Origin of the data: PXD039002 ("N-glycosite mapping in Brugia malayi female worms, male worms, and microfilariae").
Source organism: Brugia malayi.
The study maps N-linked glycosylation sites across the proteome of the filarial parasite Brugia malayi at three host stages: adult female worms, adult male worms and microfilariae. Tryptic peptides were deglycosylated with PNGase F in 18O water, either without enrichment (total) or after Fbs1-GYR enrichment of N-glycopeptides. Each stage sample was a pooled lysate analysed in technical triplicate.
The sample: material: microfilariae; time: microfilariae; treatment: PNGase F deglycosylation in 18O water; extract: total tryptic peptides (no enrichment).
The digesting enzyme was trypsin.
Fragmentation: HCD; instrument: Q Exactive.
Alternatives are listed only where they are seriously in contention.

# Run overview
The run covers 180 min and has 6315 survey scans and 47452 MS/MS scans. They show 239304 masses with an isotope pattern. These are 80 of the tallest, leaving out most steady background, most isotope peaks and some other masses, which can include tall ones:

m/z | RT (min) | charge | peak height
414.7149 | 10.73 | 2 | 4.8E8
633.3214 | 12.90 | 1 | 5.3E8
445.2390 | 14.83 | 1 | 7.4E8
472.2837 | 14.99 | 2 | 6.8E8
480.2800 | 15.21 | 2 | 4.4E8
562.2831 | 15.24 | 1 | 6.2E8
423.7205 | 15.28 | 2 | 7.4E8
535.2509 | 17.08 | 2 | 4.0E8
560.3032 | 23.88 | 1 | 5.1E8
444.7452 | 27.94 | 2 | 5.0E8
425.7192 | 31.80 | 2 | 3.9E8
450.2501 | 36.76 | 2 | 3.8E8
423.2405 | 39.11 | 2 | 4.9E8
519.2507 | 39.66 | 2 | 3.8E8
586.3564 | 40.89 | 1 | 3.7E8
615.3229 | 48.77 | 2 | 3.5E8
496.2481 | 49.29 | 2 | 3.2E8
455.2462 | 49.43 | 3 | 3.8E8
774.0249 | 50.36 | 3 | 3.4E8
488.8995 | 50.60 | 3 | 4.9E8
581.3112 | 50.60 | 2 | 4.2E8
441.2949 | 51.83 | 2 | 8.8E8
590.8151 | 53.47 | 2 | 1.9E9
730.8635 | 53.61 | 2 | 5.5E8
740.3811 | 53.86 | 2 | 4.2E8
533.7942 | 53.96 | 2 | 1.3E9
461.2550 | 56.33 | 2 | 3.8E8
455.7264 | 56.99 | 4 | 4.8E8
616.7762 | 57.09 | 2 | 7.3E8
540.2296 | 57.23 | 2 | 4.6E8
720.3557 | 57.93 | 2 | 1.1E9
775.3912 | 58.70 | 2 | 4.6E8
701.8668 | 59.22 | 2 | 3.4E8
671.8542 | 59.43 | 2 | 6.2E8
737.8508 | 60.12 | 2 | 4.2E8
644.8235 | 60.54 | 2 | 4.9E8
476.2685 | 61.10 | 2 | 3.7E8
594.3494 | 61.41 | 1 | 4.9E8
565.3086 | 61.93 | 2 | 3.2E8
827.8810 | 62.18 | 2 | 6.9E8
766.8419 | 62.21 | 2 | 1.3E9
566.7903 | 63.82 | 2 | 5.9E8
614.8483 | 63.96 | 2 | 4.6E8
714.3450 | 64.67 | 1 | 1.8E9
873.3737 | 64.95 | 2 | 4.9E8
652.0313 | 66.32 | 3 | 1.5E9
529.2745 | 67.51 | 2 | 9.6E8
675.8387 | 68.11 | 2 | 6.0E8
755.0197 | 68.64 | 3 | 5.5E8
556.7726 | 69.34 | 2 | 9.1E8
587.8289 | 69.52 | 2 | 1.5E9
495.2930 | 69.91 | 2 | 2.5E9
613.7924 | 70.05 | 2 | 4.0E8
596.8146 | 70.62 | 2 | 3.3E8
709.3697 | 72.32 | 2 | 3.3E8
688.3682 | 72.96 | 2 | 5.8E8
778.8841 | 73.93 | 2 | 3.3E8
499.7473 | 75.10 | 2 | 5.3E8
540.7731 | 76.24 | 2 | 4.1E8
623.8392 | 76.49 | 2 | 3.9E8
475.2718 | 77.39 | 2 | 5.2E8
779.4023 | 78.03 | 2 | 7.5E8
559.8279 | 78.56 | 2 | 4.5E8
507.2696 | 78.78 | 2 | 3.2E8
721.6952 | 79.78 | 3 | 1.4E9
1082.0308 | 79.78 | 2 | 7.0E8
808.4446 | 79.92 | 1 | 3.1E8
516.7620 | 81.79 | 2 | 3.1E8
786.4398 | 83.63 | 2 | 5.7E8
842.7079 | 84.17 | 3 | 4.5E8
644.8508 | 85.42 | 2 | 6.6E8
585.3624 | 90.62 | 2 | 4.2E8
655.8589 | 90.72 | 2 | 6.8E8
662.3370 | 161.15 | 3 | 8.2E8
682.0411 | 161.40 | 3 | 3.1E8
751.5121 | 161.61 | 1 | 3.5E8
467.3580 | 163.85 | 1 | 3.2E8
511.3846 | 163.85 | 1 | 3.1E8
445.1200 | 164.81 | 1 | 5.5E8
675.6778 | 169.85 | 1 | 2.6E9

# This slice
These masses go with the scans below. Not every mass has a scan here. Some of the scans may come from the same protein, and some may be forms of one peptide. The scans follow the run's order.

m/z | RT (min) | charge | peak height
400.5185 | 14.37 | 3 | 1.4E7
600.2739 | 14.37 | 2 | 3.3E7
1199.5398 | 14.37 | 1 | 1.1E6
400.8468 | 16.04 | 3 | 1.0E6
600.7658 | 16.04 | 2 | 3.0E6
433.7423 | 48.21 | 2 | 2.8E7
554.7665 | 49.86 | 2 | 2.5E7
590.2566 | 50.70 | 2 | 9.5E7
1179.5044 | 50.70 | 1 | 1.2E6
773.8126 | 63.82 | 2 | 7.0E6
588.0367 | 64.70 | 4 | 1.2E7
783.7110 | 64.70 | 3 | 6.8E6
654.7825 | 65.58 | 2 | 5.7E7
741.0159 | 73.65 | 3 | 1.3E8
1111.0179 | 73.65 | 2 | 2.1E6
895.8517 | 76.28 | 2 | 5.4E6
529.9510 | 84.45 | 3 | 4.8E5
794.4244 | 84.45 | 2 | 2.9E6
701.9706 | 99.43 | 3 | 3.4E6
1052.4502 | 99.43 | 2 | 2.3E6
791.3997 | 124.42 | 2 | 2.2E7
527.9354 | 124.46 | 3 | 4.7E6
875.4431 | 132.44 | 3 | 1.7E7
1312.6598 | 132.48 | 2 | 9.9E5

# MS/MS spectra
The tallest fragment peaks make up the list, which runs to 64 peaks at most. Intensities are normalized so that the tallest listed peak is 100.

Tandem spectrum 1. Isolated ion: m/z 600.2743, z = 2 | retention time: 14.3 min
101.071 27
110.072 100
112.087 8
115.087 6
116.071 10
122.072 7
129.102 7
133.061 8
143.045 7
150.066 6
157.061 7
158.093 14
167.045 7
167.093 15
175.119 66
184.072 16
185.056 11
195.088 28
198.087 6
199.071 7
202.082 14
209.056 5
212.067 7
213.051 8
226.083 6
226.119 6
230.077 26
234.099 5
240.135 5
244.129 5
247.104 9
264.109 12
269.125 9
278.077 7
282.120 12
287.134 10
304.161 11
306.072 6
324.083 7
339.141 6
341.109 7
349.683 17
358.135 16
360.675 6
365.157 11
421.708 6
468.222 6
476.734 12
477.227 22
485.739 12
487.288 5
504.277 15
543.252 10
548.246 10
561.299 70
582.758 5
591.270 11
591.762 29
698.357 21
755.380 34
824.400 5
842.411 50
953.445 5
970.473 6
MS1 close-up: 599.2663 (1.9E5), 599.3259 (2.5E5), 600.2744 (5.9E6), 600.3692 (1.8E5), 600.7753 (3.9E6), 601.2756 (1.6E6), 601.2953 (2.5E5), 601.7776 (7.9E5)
Call: NDQSGHGSIER [firm, 99%]
Peaks accounted for: Q immonium = 101.071; H immonium = 110.072; R-NH3 immonium = 112.087; y1-NH3 = 158.093; int. GH-CO = 167.093; y1 = 175.119; int. GH = 195.088; a2 = 202.082; b2-H2O = 212.067; b2-NH3 = 213.051; b2 = 230.077; int. SGH-H2O = 264.109; int. SGH = 282.120; y2-NH3 = 287.134; y2 = 304.161; int. SGHG = 339.141; b3-NH3 = 341.109; y6²⁺ = 349.683; b3 = 358.135; y8²⁺ = 421.708; y9-H2O²⁺ = 476.734; y9-NH3²⁺ = 477.227; y9²⁺ = 485.739; y4 = 504.277; y10²⁺ = 543.252; y5 = 561.299; prec-H2O²⁺ = 591.270; prec-NH3²⁺ = 591.762; y6 = 698.357; y7 = 755.380; y8-H2O = 824.400; y8 = 842.411; y9-NH3 = 953.445; y9 = 970.473

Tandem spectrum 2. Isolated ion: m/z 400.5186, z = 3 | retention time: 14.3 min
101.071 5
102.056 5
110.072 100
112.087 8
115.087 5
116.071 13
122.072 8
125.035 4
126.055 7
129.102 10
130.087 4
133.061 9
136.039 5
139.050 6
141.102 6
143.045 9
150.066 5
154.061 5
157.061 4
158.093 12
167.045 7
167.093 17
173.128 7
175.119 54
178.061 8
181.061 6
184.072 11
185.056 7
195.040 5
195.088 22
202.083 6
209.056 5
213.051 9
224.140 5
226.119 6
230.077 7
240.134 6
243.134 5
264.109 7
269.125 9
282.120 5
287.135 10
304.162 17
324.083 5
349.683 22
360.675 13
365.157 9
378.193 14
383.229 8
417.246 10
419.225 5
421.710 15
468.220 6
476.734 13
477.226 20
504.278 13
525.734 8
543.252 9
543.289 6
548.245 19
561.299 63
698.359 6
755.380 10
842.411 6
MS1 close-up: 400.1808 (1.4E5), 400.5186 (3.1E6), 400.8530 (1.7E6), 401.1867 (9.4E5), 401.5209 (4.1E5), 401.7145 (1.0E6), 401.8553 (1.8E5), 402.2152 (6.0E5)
The same neutral mass as scan 1, at another charge and at about the same time. Recurring here: scan 1's y4, y5, y6, y6²⁺, y7, y8, y8²⁺ and y10²⁺.
Call: NDQSGHGSIER [firm, 99%]
Peaks accounted for: Q immonium = 101.071; E immonium = 102.056; H immonium = 110.072; R-NH3 immonium = 112.087; y1-NH3 = 158.093; int. GH-CO = 167.093; y1 = 175.119; int. GH = 195.088; a2 = 202.083; b2-NH3 = 213.051; b2 = 230.077; int. IE = 243.134; int. SGH-H2O = 264.109; int. SGH = 282.120; y2-NH3 = 287.135; y2 = 304.162; y6²⁺ = 349.683; y7²⁺ = 378.193; y3 = 417.246; y8²⁺ = 421.710; y9-H2O²⁺ = 476.734; y9-NH3²⁺ = 477.226; y4 = 504.278; y10²⁺ = 543.252; y5-H2O = 543.289; y5 = 561.299; y6 = 698.359; y7 = 755.380; y8 = 842.411

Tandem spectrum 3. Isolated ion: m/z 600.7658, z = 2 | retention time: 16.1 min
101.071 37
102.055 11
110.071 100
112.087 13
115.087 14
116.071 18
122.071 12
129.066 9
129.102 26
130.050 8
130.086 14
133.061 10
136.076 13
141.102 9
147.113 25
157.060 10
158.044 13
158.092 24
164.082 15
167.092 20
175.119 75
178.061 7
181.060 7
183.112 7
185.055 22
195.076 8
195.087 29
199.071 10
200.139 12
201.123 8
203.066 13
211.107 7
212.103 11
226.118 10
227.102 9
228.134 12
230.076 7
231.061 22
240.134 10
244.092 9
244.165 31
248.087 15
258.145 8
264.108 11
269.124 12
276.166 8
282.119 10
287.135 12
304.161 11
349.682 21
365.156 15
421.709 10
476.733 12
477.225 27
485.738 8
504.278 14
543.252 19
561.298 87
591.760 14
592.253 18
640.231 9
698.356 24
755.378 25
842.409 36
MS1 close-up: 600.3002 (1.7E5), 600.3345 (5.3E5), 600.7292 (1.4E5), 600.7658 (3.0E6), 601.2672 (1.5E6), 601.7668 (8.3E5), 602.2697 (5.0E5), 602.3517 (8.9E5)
Relative to scan 1, the neutral mass is about 0.98 Da heavier. The peaks in common include that scan's y5, y6, y6²⁺, y7, y8, y8²⁺, y9²⁺ and y10²⁺. Shifted by that mass: that scan's b2 to 231.061.
Call: N(deam)DQSGHGSIER [firm, 99%]
Peaks accounted for: Q immonium = 101.071; E immonium = 102.055; H immonium = 110.071; R-NH3 immonium = 112.087; y1-NH3 = 158.092; int. GH-CO = 167.092; y1 = 175.119; int. SI-H2O = 183.112; int. GH = 195.087; int. SI = 201.123; a2 = 203.066; b2 = 231.061; int. GSI-H2O = 240.134; int. DQ = 244.092; int. GSI = 258.145; int. SGH-H2O = 264.108; int. SGH = 282.119; y2-NH3 = 287.135; y2 = 304.161; y6²⁺ = 349.682; y8²⁺ = 421.709; y9-H2O²⁺ = 476.733; y9-NH3²⁺ = 477.225; y9²⁺ = 485.738; y4 = 504.278; y10²⁺ = 543.252; y5 = 561.298; prec-H2O²⁺ = 591.760; prec-NH3²⁺ = 592.253; b6 = 640.231; y6 = 698.356; y7 = 755.378; y8 = 842.409

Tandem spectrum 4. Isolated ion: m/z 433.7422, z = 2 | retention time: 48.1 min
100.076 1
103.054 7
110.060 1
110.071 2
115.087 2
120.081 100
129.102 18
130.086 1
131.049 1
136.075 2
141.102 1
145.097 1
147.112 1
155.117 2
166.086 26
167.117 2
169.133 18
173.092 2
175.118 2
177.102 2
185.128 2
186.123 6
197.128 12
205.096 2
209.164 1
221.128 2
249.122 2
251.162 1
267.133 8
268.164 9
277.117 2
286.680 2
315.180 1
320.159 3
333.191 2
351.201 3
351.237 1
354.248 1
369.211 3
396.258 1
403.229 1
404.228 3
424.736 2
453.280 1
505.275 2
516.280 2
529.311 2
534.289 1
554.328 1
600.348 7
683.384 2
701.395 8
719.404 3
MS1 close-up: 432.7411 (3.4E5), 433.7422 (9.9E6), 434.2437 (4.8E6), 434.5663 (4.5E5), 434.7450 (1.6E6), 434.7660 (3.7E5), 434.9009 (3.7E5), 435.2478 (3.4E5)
Call: FGKPVATF [firm, 99%]
Peaks accounted for: F immonium = 120.081; int. AT-CO = 145.097; y1 = 166.086; int. PV-CO = 169.133; int. AT = 173.092; a2 = 177.102; int. GK = 186.123; int. PV = 197.128; b2 = 205.096; y2-H2O = 249.122; y2 = 267.133; int. PVA = 268.164; b3-H2O = 315.180; y3-H2O = 320.159; b3 = 333.191; b7²⁺ = 351.201; int. PVAT = 369.211; int. KPVA = 396.258; prec-H2O²⁺ = 424.736; y5-H2O = 516.280; b5 = 529.311; y5 = 534.289; b6 = 600.348; b7-H2O = 683.384; b7 = 701.395; y7 = 719.404

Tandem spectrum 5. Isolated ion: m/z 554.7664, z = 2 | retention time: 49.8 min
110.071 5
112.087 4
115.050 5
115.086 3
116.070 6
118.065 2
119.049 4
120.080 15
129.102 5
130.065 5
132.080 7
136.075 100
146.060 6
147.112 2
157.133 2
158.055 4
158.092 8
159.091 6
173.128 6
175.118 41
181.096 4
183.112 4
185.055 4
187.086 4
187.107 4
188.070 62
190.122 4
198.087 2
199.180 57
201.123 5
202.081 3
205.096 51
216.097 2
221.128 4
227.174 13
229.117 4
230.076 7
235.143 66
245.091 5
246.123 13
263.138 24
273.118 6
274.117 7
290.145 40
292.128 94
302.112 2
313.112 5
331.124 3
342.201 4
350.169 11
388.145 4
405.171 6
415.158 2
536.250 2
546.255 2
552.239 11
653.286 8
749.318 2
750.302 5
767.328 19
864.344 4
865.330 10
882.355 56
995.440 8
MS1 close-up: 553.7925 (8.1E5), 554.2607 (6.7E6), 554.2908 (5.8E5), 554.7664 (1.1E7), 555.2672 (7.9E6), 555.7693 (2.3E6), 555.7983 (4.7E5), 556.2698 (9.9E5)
Call: LLDNTFDDR [firm, 99%]
Peaks accounted for: R-NH3 immonium = 112.087; F immonium = 120.080; y1-NH3 = 158.092; y1 = 175.118; a2 = 199.180; b2 = 227.174; y2-NH3 = 273.118; y2 = 290.145; int. DNT-H2O = 313.112; int. DNT = 331.124; b3 = 342.201; y3-NH3 = 388.145; y3 = 405.171; prec-NH3²⁺ = 546.255; y4 = 552.239; y5 = 653.286; y6-H2O = 749.318; y6-NH3 = 750.302; y6 = 767.328; y7-H2O = 864.344; y7-NH3 = 865.330; y7 = 882.355; y8 = 995.440

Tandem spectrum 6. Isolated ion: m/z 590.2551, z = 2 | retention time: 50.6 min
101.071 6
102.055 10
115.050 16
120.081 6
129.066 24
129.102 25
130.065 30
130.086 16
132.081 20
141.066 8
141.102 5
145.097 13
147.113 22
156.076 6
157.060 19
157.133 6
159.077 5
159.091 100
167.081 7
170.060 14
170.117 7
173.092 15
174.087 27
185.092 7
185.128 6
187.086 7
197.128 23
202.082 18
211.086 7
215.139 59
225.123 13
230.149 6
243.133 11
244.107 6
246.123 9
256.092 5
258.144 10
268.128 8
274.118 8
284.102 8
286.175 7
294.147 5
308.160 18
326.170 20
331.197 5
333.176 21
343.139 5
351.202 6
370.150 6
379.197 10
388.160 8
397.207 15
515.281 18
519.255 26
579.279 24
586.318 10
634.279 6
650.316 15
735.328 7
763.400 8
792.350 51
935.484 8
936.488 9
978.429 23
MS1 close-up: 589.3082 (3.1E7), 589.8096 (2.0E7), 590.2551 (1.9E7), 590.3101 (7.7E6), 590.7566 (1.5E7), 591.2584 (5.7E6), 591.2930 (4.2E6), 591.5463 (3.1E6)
Call: NSWGTDWGEK [firm, 99%]
Peaks accounted for: E immonium = 102.055; y1-H2O = 129.102; y1-NH3 = 130.086; y1 = 147.113; W immonium = 159.091; a2 = 174.087; b2 = 202.082; y2-H2O = 258.144; y3 = 333.176; b3-H2O = 370.150; b3 = 388.160; y4 = 519.255; y5 = 634.279; y6 = 735.328; y7 = 792.350; y8 = 978.429
Likely interfering peptide: EITALAPSTM(ox)K/2 at m/z 589.31, with b2 = 243.133; y2 = 294.147; y5 = 579.279; y6 = 650.316; y7 = 763.400; y9 = 935.484

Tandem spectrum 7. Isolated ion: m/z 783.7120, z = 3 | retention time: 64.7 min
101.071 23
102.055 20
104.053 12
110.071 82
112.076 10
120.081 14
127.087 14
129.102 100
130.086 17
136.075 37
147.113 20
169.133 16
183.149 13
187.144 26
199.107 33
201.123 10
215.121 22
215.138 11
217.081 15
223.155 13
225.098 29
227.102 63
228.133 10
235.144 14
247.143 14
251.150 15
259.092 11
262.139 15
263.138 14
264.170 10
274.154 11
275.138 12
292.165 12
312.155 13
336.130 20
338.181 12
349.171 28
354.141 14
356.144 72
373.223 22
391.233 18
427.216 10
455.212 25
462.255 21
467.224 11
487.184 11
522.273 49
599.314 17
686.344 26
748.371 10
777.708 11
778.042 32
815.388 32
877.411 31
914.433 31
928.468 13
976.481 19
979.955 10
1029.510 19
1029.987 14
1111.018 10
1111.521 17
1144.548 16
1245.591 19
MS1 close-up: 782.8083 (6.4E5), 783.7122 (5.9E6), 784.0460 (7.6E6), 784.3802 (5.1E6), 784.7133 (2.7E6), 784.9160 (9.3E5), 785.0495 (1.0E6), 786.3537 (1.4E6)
Call: KYVMPEEVQTDTIESHLSDK [firm, 99%]
Peaks accounted for: Q immonium = 101.071; E immonium = 102.055; M immonium = 104.053; H immonium = 110.071; y1-H2O = 129.102; y1-NH3 = 130.086; Y immonium = 136.075; y1 = 147.113; int. TI-CO = 187.144; int. PE-CO = 199.107; int. LS = 201.123; int. TI = 215.138; int. TD = 217.081; int. HL-CO = 223.155; int. SH = 225.098; int. PE = 227.102; int. VQ = 228.133; int. YV-CO = 235.144; int. HL = 251.150; int. EE = 259.092; y2 = 262.139; int. YV = 263.138; a2 = 264.170; b2-H2O = 274.154; b2-NH3 = 275.138; b2 = 292.165; int. ESH-H2O = 336.130; int. SHL = 338.181; y3 = 349.171; int. ESH = 354.141; int. PEE = 356.144; b3-H2O = 373.223; b3 = 391.233; int. PEEV = 455.212; y4 = 462.255; int. IESH = 467.224; int. MPEE = 487.184; b4 = 522.273; y5 = 599.314; y6 = 686.344; b6 = 748.371; prec-H2O³⁺ = 777.708; prec-NH3³⁺ = 778.042; y7 = 815.388; b7 = 877.411; y16²⁺ = 914.433; y8 = 928.468; b8 = 976.481; y17²⁺ = 979.955; y9 = 1029.510; y19²⁺ = 1111.018; y19²⁺+i = 1111.521; y10 = 1144.548; y11 = 1245.591

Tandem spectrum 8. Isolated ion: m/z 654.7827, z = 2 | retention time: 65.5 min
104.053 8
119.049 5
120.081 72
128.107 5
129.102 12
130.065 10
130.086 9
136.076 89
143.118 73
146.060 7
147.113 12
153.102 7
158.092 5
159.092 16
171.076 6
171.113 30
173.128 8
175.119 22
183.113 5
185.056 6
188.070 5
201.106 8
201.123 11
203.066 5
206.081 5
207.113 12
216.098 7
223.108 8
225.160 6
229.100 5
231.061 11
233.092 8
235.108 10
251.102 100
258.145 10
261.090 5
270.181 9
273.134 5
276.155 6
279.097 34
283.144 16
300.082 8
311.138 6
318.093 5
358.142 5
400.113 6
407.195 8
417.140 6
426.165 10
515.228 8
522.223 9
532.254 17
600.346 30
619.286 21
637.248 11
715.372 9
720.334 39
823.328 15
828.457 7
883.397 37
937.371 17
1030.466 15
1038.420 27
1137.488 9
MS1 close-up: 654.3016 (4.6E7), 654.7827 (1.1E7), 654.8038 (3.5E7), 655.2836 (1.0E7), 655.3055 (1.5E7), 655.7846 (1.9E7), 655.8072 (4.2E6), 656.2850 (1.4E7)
Call: DYFYTSPMER [firm, 99%]
Peaks accounted for: M immonium = 104.053; F immonium = 120.081; Y immonium = 136.076; y1-NH3 = 158.092; y1 = 175.119; int. PM-CO = 201.106; int. PM = 229.100; a2 = 251.102; b2-H2O = 261.090; b2 = 279.097; int. YF-CO = 283.144; int. YF = 311.138; int. PME = 358.142; b3 = 426.165; y4-NH3 = 515.228; y4 = 532.254; y5 = 619.286; y6 = 720.334; y7 = 883.397; y8 = 1030.466
Likely interfering peptide: DDSYLDPTNIR/2 at m/z 654.81, with b2 = 231.061; b3 = 318.093; y5 = 600.346; y6 = 715.372; y7 = 828.457

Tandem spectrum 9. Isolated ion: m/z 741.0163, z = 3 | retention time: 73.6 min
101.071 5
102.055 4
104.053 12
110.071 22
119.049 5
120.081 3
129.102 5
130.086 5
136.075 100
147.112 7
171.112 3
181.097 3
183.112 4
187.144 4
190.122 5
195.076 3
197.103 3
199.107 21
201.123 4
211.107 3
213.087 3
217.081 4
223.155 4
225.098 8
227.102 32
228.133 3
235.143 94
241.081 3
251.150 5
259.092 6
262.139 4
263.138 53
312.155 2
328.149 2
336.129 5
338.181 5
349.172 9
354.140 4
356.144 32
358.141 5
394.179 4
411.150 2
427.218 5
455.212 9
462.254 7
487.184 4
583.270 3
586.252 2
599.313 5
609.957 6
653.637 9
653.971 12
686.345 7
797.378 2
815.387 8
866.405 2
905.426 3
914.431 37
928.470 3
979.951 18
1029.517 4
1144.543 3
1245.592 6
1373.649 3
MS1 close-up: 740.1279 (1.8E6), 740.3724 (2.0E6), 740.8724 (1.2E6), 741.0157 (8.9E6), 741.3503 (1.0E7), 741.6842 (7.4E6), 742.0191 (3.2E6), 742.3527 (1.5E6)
Compared with scan 7, this peptide measures about 128.09 Da lighter. Recurring here: that scan's y6, y7, y8, y9, y10, y11, y16²⁺ and y17²⁺. Moved by the same mass: that scan's b3 to 263.138 (b2 here), b4 to 394.179 (b3 here).
Call: YVMPEEVQTDTIESHLSDK [firm, 99%]
Peaks accounted for: Q immonium = 101.071; E immonium = 102.055; M immonium = 104.053; H immonium = 110.071; y1-H2O = 129.102; y1-NH3 = 130.086; Y immonium = 136.075; y1 = 147.112; int. LS-H2O = 183.112; int. SH-CO = 197.103; int. PE-CO = 199.107; int. LS = 201.123; int. TD = 217.081; int. HL-CO = 223.155; int. SH = 225.098; int. PE = 227.102; int. VQ = 228.133; a2 = 235.143; int. EE-H2O = 241.081; int. HL = 251.150; int. EE = 259.092; y2 = 262.139; b2 = 263.138; int. ESH-H2O = 336.129; int. SHL = 338.181; y3 = 349.172; int. ESH = 354.140; int. PEE = 356.144; int. MPE = 358.141; b3 = 394.179; int. PEEV = 455.212; y4 = 462.254; int. MPEE = 487.184; int. PEEVQ = 583.270; y5 = 599.313; y16³⁺ = 609.957; y17³⁺ = 653.637; y17³⁺+i = 653.971; y6 = 686.345; y7-H2O = 797.378; y7 = 815.387; y16-H2O²⁺ = 905.426; y16²⁺ = 914.431; y8 = 928.470; y17²⁺ = 979.951; y9 = 1029.517; y10 = 1144.543; y11 = 1245.592; y12 = 1373.649

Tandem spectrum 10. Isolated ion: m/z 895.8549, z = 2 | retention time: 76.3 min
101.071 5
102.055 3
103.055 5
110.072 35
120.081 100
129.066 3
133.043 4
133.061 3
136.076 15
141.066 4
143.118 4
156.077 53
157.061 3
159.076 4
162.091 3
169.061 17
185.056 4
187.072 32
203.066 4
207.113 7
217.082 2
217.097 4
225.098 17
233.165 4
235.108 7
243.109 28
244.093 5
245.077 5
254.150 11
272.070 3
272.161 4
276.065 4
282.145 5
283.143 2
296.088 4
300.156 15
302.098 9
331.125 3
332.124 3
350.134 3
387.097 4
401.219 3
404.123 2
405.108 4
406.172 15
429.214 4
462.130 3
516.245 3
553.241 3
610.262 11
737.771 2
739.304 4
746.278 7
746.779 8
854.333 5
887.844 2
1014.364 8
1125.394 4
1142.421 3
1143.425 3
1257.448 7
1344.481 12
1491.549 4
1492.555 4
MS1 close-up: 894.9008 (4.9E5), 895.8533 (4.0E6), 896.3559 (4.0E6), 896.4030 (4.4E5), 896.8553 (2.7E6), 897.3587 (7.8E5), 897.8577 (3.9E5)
Call: EGIFSDQC(cam)DEGFYSH [firm, 99%]
Peaks accounted for: Q immonium = 101.071; a1 = 102.055; H immonium = 110.072; F immonium = 120.081; C(cam) immonium = 133.043; Y immonium = 136.076; y1 = 156.077; a2 = 159.076; b2-H2O = 169.061; int. SD-H2O = 185.056; b2 = 187.072; int. SD = 203.066; int. FS-CO = 207.113; int. DE-CO = 217.082; int. FS-H2O = 217.097; y2-H2O = 225.098; int. FS = 235.108; y2 = 243.109; int. DQ = 244.093; int. DE = 245.077; a3 = 272.161; int. C(cam)D = 276.065; b3-H2O = 282.145; b3 = 300.156; int. DEG = 302.098; int. SDQ = 331.125; int. FSD-H2O = 332.124; int. FSD = 350.134; int. C(cam)DE-H2O = 387.097; int. DQC(cam) = 404.123; int. C(cam)DE = 405.108; y3 = 406.172; b4-H2O = 429.214; int. C(cam)DEG = 462.130; b5-H2O = 516.245; y4 = 553.241; y5 = 610.262; y12-NH3²⁺ = 737.771; y6 = 739.304; y12²⁺ = 746.278; y12²⁺+i = 746.779; y7 = 854.333; y8 = 1014.364; y9-NH3 = 1125.394; y9 = 1142.421; y9+i = 1143.425; y10 = 1257.448; y11 = 1344.481; y12 = 1491.549; y12+i = 1492.555

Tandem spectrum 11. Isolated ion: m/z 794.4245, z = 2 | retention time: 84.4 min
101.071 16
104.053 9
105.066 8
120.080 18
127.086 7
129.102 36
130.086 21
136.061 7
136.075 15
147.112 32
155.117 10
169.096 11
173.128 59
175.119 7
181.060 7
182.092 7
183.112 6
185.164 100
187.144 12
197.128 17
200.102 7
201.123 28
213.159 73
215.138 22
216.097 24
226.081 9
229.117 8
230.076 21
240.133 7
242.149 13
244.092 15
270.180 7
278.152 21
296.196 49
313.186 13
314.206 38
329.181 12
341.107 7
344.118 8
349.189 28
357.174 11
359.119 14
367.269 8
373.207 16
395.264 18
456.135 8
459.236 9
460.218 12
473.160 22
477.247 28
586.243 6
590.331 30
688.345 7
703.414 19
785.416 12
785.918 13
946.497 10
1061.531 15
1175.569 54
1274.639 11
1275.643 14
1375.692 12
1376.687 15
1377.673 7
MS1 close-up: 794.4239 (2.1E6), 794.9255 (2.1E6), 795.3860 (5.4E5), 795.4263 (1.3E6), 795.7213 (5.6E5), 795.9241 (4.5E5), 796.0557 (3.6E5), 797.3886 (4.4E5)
Call: VLTVNDNEIIQAMK [firm, 99%]
Peaks accounted for: Q immonium = 101.071; M immonium = 104.053; y1-H2O = 129.102; y1-NH3 = 130.086; y1 = 147.112; int. TV-CO = 173.128; int. TV-H2O = 183.112; a2 = 185.164; int. LT-CO = 187.144; int. LT-H2O = 197.128; int. QA = 200.102; int. TV = 201.123; b2 = 213.159; int. LT = 215.138; int. NE-CO = 216.097; int. NE-H2O = 226.081; int. ND = 230.076; int. IQ = 242.149; int. NE = 244.092; y2 = 278.152; b3-H2O = 296.196; int. IQA = 313.186; b3 = 314.206; int. DNE-H2O = 341.107; int. NDN = 344.118; y3 = 349.189; int. NEI = 357.174; int. DNE = 359.119; b4-H2O = 395.264; y4-H2O = 459.236; y4-NH3 = 460.218; int. NDNE = 473.160; y4 = 477.247; y5 = 590.331; y12²⁺ = 688.345; y6 = 703.414; prec-H2O²⁺ = 785.416; prec-H2O²⁺+i = 785.918; y8 = 946.497; y9 = 1061.531; y10 = 1175.569; y11 = 1274.639; y11+i = 1275.643; y12 = 1375.692; y12+i = 1376.687

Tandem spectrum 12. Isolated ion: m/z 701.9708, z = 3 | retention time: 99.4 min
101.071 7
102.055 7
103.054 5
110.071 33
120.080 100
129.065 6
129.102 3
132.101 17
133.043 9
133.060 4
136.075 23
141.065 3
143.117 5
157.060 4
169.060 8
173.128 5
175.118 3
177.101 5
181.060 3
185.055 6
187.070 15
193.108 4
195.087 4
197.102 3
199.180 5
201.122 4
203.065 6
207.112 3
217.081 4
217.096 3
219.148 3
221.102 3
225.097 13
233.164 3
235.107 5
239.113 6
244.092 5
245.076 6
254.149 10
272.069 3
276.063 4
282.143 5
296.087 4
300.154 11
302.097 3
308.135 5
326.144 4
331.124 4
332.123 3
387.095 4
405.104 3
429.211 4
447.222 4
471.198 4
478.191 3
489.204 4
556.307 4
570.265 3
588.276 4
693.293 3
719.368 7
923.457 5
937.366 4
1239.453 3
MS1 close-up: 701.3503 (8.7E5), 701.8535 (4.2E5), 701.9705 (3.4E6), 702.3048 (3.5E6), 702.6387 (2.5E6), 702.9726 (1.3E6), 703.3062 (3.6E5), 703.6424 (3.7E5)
Against scan 10, the neutral mass is about 313.20 Da heavier. The peaks in common include that scan's b2 and b3. Shifted by that mass: scan 10's y2 to 556.307 (y5 here), y3 to 719.368 (y6 here), y5 to 923.457 (y8 here).
Call: EGIFSDQC(cam)DEGFYSHTVL [good, 90%]
Peaks accounted for: Q immonium = 101.071; a1 = 102.055; H immonium = 110.071; F immonium = 120.080; y1 = 132.101; C(cam) immonium = 133.043; Y immonium = 136.075; b2-H2O = 169.060; int. TV-CO = 173.128; int. SD-H2O = 185.055; b2 = 187.070; int. SH-CO = 197.102; int. TV = 201.122; int. SD = 203.065; int. FS-CO = 207.112; int. DE-CO = 217.081; int. FS-H2O = 217.096; int. HT-H2O = 221.102; int. SH = 225.097; int. FS = 235.107; int. HT = 239.113; int. DQ = 244.092; int. DE = 245.076; int. C(cam)D = 276.063; b3-H2O = 282.143; b3 = 300.154; int. DEG = 302.097; int. SHT-H2O = 308.135; int. SHT = 326.144; int. SDQ = 331.124; int. C(cam)DE-H2O = 387.095; int. C(cam)DE = 405.104; b4-H2O = 429.211; b4 = 447.222; int. FSDQ = 478.191; int. YSHT = 489.204; y5 = 556.307; y6 = 719.368; y8 = 923.457; b8 = 937.366

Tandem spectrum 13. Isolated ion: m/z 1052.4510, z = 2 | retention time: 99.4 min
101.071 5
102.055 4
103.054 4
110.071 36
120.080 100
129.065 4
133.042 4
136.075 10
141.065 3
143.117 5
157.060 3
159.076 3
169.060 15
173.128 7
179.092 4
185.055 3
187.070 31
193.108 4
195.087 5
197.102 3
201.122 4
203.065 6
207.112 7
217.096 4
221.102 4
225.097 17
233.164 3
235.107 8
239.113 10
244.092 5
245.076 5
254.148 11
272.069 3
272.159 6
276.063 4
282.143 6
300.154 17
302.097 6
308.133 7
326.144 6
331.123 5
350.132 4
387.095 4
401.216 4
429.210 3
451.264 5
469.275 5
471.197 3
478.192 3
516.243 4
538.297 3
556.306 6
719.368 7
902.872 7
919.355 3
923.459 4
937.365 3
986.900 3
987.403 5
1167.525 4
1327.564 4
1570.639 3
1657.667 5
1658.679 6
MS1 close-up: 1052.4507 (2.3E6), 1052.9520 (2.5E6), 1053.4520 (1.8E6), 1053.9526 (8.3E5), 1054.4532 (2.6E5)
Same neutral mass as scan 12, in a different charge state and at about the same time. Recurring here: scan 12's b2, b3, b8, y5, y6 and y8.
Call: EGIFSDQC(cam)DEGFYSHTVL [firm, 99%]
Peaks accounted for: Q immonium = 101.071; a1 = 102.055; H immonium = 110.071; F immonium = 120.080; C(cam) immonium = 133.042; Y immonium = 136.075; a2 = 159.076; b2-H2O = 169.060; int. TV-CO = 173.128; int. SD-H2O = 185.055; b2 = 187.070; int. SH-CO = 197.102; int. TV = 201.122; int. SD = 203.065; int. FS-CO = 207.112; int. FS-H2O = 217.096; int. HT-H2O = 221.102; int. SH = 225.097; int. FS = 235.107; int. HT = 239.113; int. DQ = 244.092; int. DE = 245.076; a3 = 272.159; int. C(cam)D = 276.063; b3-H2O = 282.143; b3 = 300.154; int. DEG = 302.097; int. SHT-H2O = 308.133; int. SHT = 326.144; int. SDQ = 331.123; int. FSD = 350.132; b4-H2O = 429.210; y4-H2O = 451.264; y4 = 469.275; int. FSDQ = 478.192; b5-H2O = 516.243; y5-H2O = 538.297; y5 = 556.306; y6 = 719.368; y15²⁺ = 902.872; b8-H2O = 919.355; y8 = 923.459; b8 = 937.365; b17²⁺ = 986.900; b17²⁺+i = 987.403; y10 = 1167.525; y11 = 1327.564; y13 = 1570.639; y14 = 1657.667; y14+i = 1658.679

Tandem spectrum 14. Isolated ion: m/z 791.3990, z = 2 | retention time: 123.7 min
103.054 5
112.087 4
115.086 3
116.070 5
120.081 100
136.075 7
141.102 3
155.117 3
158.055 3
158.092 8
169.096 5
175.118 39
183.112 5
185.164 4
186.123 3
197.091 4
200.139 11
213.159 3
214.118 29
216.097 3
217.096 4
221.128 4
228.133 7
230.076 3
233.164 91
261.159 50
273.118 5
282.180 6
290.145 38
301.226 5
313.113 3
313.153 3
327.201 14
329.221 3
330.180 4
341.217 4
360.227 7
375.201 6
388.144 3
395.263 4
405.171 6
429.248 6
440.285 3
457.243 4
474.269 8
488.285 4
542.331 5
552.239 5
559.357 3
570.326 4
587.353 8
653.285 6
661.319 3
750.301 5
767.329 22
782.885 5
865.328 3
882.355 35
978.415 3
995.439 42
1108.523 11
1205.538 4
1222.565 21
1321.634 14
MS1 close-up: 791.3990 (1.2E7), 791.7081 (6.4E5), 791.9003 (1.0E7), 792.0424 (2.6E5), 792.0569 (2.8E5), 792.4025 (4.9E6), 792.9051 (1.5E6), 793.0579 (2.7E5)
Relative to scan 5, the neutral mass is about 473.27 Da heavier. Recurring here: that scan's y1, y2, y3, y4, y5, y6, y7 and y8.
Call: FIVNLLDNTFDDR [firm, 99%]
Peaks accounted for: R-NH3 immonium = 112.087; F immonium = 120.081; y1-NH3 = 158.092; y1 = 175.118; int. IV-CO = 185.164; int. VN-CO = 186.123; int. NL-CO = 200.139; int. IV = 213.159; int. VN = 214.118; int. NT = 216.097; int. NL = 228.133; int. DN = 230.076; a2 = 233.164; b2 = 261.159; y2-NH3 = 273.118; y2 = 290.145; int. IVN = 327.201; int. NLL = 341.217; b3 = 360.227; y3-NH3 = 388.144; y3 = 405.171; int. IVNL = 440.285; b4-NH3 = 457.243; b4 = 474.269; y4 = 552.239; a5 = 559.357; b5-NH3 = 570.326; b5 = 587.353; y5 = 653.285; y11²⁺ = 661.319; y6-NH3 = 750.301; y6 = 767.329; prec-NH3²⁺ = 782.885; y7-NH3 = 865.328; y7 = 882.355; y8-NH3 = 978.415; y8 = 995.439; y9 = 1108.523; y10-NH3 = 1205.538; y10 = 1222.565; y11 = 1321.634

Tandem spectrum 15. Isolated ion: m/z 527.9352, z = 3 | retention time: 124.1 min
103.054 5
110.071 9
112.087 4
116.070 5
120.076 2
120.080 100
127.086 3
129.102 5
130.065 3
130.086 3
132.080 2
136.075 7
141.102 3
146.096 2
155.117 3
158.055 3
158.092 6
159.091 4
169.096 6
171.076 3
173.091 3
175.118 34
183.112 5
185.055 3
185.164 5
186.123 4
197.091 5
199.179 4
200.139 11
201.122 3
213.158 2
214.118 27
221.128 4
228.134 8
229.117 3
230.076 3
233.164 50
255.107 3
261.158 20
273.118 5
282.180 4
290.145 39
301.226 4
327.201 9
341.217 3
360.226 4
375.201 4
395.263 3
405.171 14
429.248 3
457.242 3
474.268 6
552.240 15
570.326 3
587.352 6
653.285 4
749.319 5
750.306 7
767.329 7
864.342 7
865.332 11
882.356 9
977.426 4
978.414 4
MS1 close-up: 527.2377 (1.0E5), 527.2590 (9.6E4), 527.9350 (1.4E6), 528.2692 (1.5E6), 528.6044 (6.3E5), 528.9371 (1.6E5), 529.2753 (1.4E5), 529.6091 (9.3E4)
Same neutral mass as scan 14, at another charge and at about the same time. Shared peaks include scan 14's b5, y1, y2, y3, y4, y5, y6 and y7.
Call: FIVNLLDNTFDDR [firm, 99%]
Peaks accounted for: R-NH3 immonium = 112.087; F immonium = 120.080; y1-NH3 = 158.092; y1 = 175.118; int. IV-CO = 185.164; int. VN-CO = 186.123; int. NL-CO = 200.139; int. LD-CO = 201.122; int. IV = 213.158; int. VN = 214.118; int. NL = 228.134; int. LD = 229.117; int. DN = 230.076; a2 = 233.164; b2 = 261.158; y2-NH3 = 273.118; y2 = 290.145; int. IVN = 327.201; int. NLL = 341.217; b3 = 360.226; y3 = 405.171; b4-NH3 = 457.242; b4 = 474.268; y4 = 552.240; b5-NH3 = 570.326; b5 = 587.352; y5 = 653.285; y6-H2O = 749.319; y6-NH3 = 750.306; y6 = 767.329; y7-H2O = 864.342; y7-NH3 = 865.332; y7 = 882.356; y8-H2O = 977.426; y8-NH3 = 978.414

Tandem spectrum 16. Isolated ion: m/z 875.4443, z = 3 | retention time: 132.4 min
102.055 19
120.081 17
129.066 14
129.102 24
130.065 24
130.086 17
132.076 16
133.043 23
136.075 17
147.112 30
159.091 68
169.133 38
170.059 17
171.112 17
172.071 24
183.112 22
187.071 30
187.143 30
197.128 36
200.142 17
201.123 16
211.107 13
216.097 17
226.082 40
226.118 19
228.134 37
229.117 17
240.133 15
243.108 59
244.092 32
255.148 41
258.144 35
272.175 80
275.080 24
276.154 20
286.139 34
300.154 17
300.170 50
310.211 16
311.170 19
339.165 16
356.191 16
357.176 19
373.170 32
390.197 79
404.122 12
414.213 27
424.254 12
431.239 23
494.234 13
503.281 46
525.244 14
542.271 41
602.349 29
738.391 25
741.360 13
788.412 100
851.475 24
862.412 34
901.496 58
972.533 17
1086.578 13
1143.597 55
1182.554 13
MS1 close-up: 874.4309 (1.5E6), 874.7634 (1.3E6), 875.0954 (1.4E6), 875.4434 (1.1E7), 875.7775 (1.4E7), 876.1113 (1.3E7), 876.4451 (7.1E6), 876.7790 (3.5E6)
Call: WLNQPVLNEC(cam)NIGNALGEVINEK [firm, 99%]
Peaks accounted for: E immonium = 102.055; y1-H2O = 129.102; y1-NH3 = 130.086; C(cam) immonium = 133.043; y1 = 147.112; W immonium = 159.091; int. PV-CO = 169.133; int. IG = 171.112; int. GN = 172.071; int. GE = 187.071; int. PV = 197.128; int. EV-CO = 201.123; int. EV-H2O = 211.107; int. NE-CO = 216.097; int. NE-H2O = 226.082; int. QP = 226.118; int. LN = 228.134; int. EV = 229.117; int. NQ = 243.108; int. NE = 244.092; y2-H2O = 258.144; a2 = 272.175; int. C(cam)N = 275.080; y2 = 276.154; int. GEV = 286.139; int. LGE = 300.154; b2 = 300.170; int. PVL = 310.211; int. LNE-H2O = 339.165; int. LNQ = 356.191; int. LNE = 357.176; y3-NH3 = 373.170; y3 = 390.197; int. NEC(cam) = 404.122; b3 = 414.213; int. PVLN = 424.254; y4 = 503.281; b4-NH3 = 525.244; b4 = 542.271; y5 = 602.349; b6 = 738.391; y7 = 788.412; b7 = 851.475; y8 = 901.496; y9 = 972.533; y10 = 1086.578; y11 = 1143.597

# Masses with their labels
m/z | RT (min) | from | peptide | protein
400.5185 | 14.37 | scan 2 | NDQSGHGSIER | bma-sip-1.3
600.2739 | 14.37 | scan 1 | NDQSGHGSIER | bma-sip-1.3
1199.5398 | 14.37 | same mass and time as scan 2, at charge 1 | NDQSGHGSIER | bma-sip-1.3
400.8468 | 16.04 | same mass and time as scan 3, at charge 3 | N(deam)DQSGHGSIER | bma-sip-1.3
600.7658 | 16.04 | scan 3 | N(deam)DQSGHGSIER | bma-sip-1.3
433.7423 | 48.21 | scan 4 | FGKPVATF | Cahepsin L-like non-peptiedase homolog (Q75PZ6)
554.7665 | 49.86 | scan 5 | LLDNTFDDR | bma-sip-1.3
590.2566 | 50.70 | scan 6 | NSWGTDWGEK | Cahepsin L-like non-peptiedase homolog (Q75PZ6)
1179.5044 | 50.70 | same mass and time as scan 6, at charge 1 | NSWGTDWGEK | Cahepsin L-like non-peptiedase homolog (Q75PZ6)
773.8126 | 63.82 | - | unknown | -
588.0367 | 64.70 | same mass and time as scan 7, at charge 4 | KYVMPEEVQTDTIESHLSDK | bma-sip-1.3
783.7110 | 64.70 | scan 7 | KYVMPEEVQTDTIESHLSDK | bma-sip-1.3
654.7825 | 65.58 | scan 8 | DYFYTSPMER | bma-sip-1.3
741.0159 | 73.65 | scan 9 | YVMPEEVQTDTIESHLSDK | bma-sip-1.3
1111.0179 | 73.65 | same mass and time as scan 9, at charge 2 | YVMPEEVQTDTIESHLSDK | bma-sip-1.3
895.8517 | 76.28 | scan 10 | EGIFSDQC(cam)DEGFYSH | Cahepsin L-like non-peptiedase homolog (Q75PZ6)
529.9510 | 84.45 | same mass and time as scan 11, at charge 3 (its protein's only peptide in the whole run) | VLTVNDNEIIQAMK | Serine racemase (A0A4E9FGH0) (rests on one peptide)
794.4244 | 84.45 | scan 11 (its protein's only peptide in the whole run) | VLTVNDNEIIQAMK | Serine racemase (A0A4E9FGH0) (rests on one peptide)
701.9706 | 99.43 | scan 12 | EGIFSDQC(cam)DEGFYSHTVL | Cahepsin L-like non-peptiedase homolog (Q75PZ6)
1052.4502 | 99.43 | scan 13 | EGIFSDQC(cam)DEGFYSHTVL | Cahepsin L-like non-peptiedase homolog (Q75PZ6)
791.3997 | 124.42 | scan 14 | FIVNLLDNTFDDR | bma-sip-1.3
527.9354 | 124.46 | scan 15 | FIVNLLDNTFDDR | bma-sip-1.3
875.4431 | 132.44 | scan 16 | WLNQPVLNEC(cam)NIGNALGEVINEK | bma-sip-1.3
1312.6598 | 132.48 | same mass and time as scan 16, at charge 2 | WLNQPVLNEC(cam)NIGNALGEVINEK | bma-sip-1.3

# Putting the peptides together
- Scans 1, 2, 3, 5, 7, 8, 9, 14, 15 and 16: 7 peptides of Bm3210 (bma-sip-1.3, A0A0K0JDW5). These scans cover residues 10-32, 43-65, 101-111 and 116-135 of its 177 residues.
- Scans 4, 6, 10, 12 and 13: 4 peptides of Cahepsin L-like non-peptiedase homolog (Q75PZ6). These scans cover residues 240-247, 281-298 and 311-320 of its 343 residues.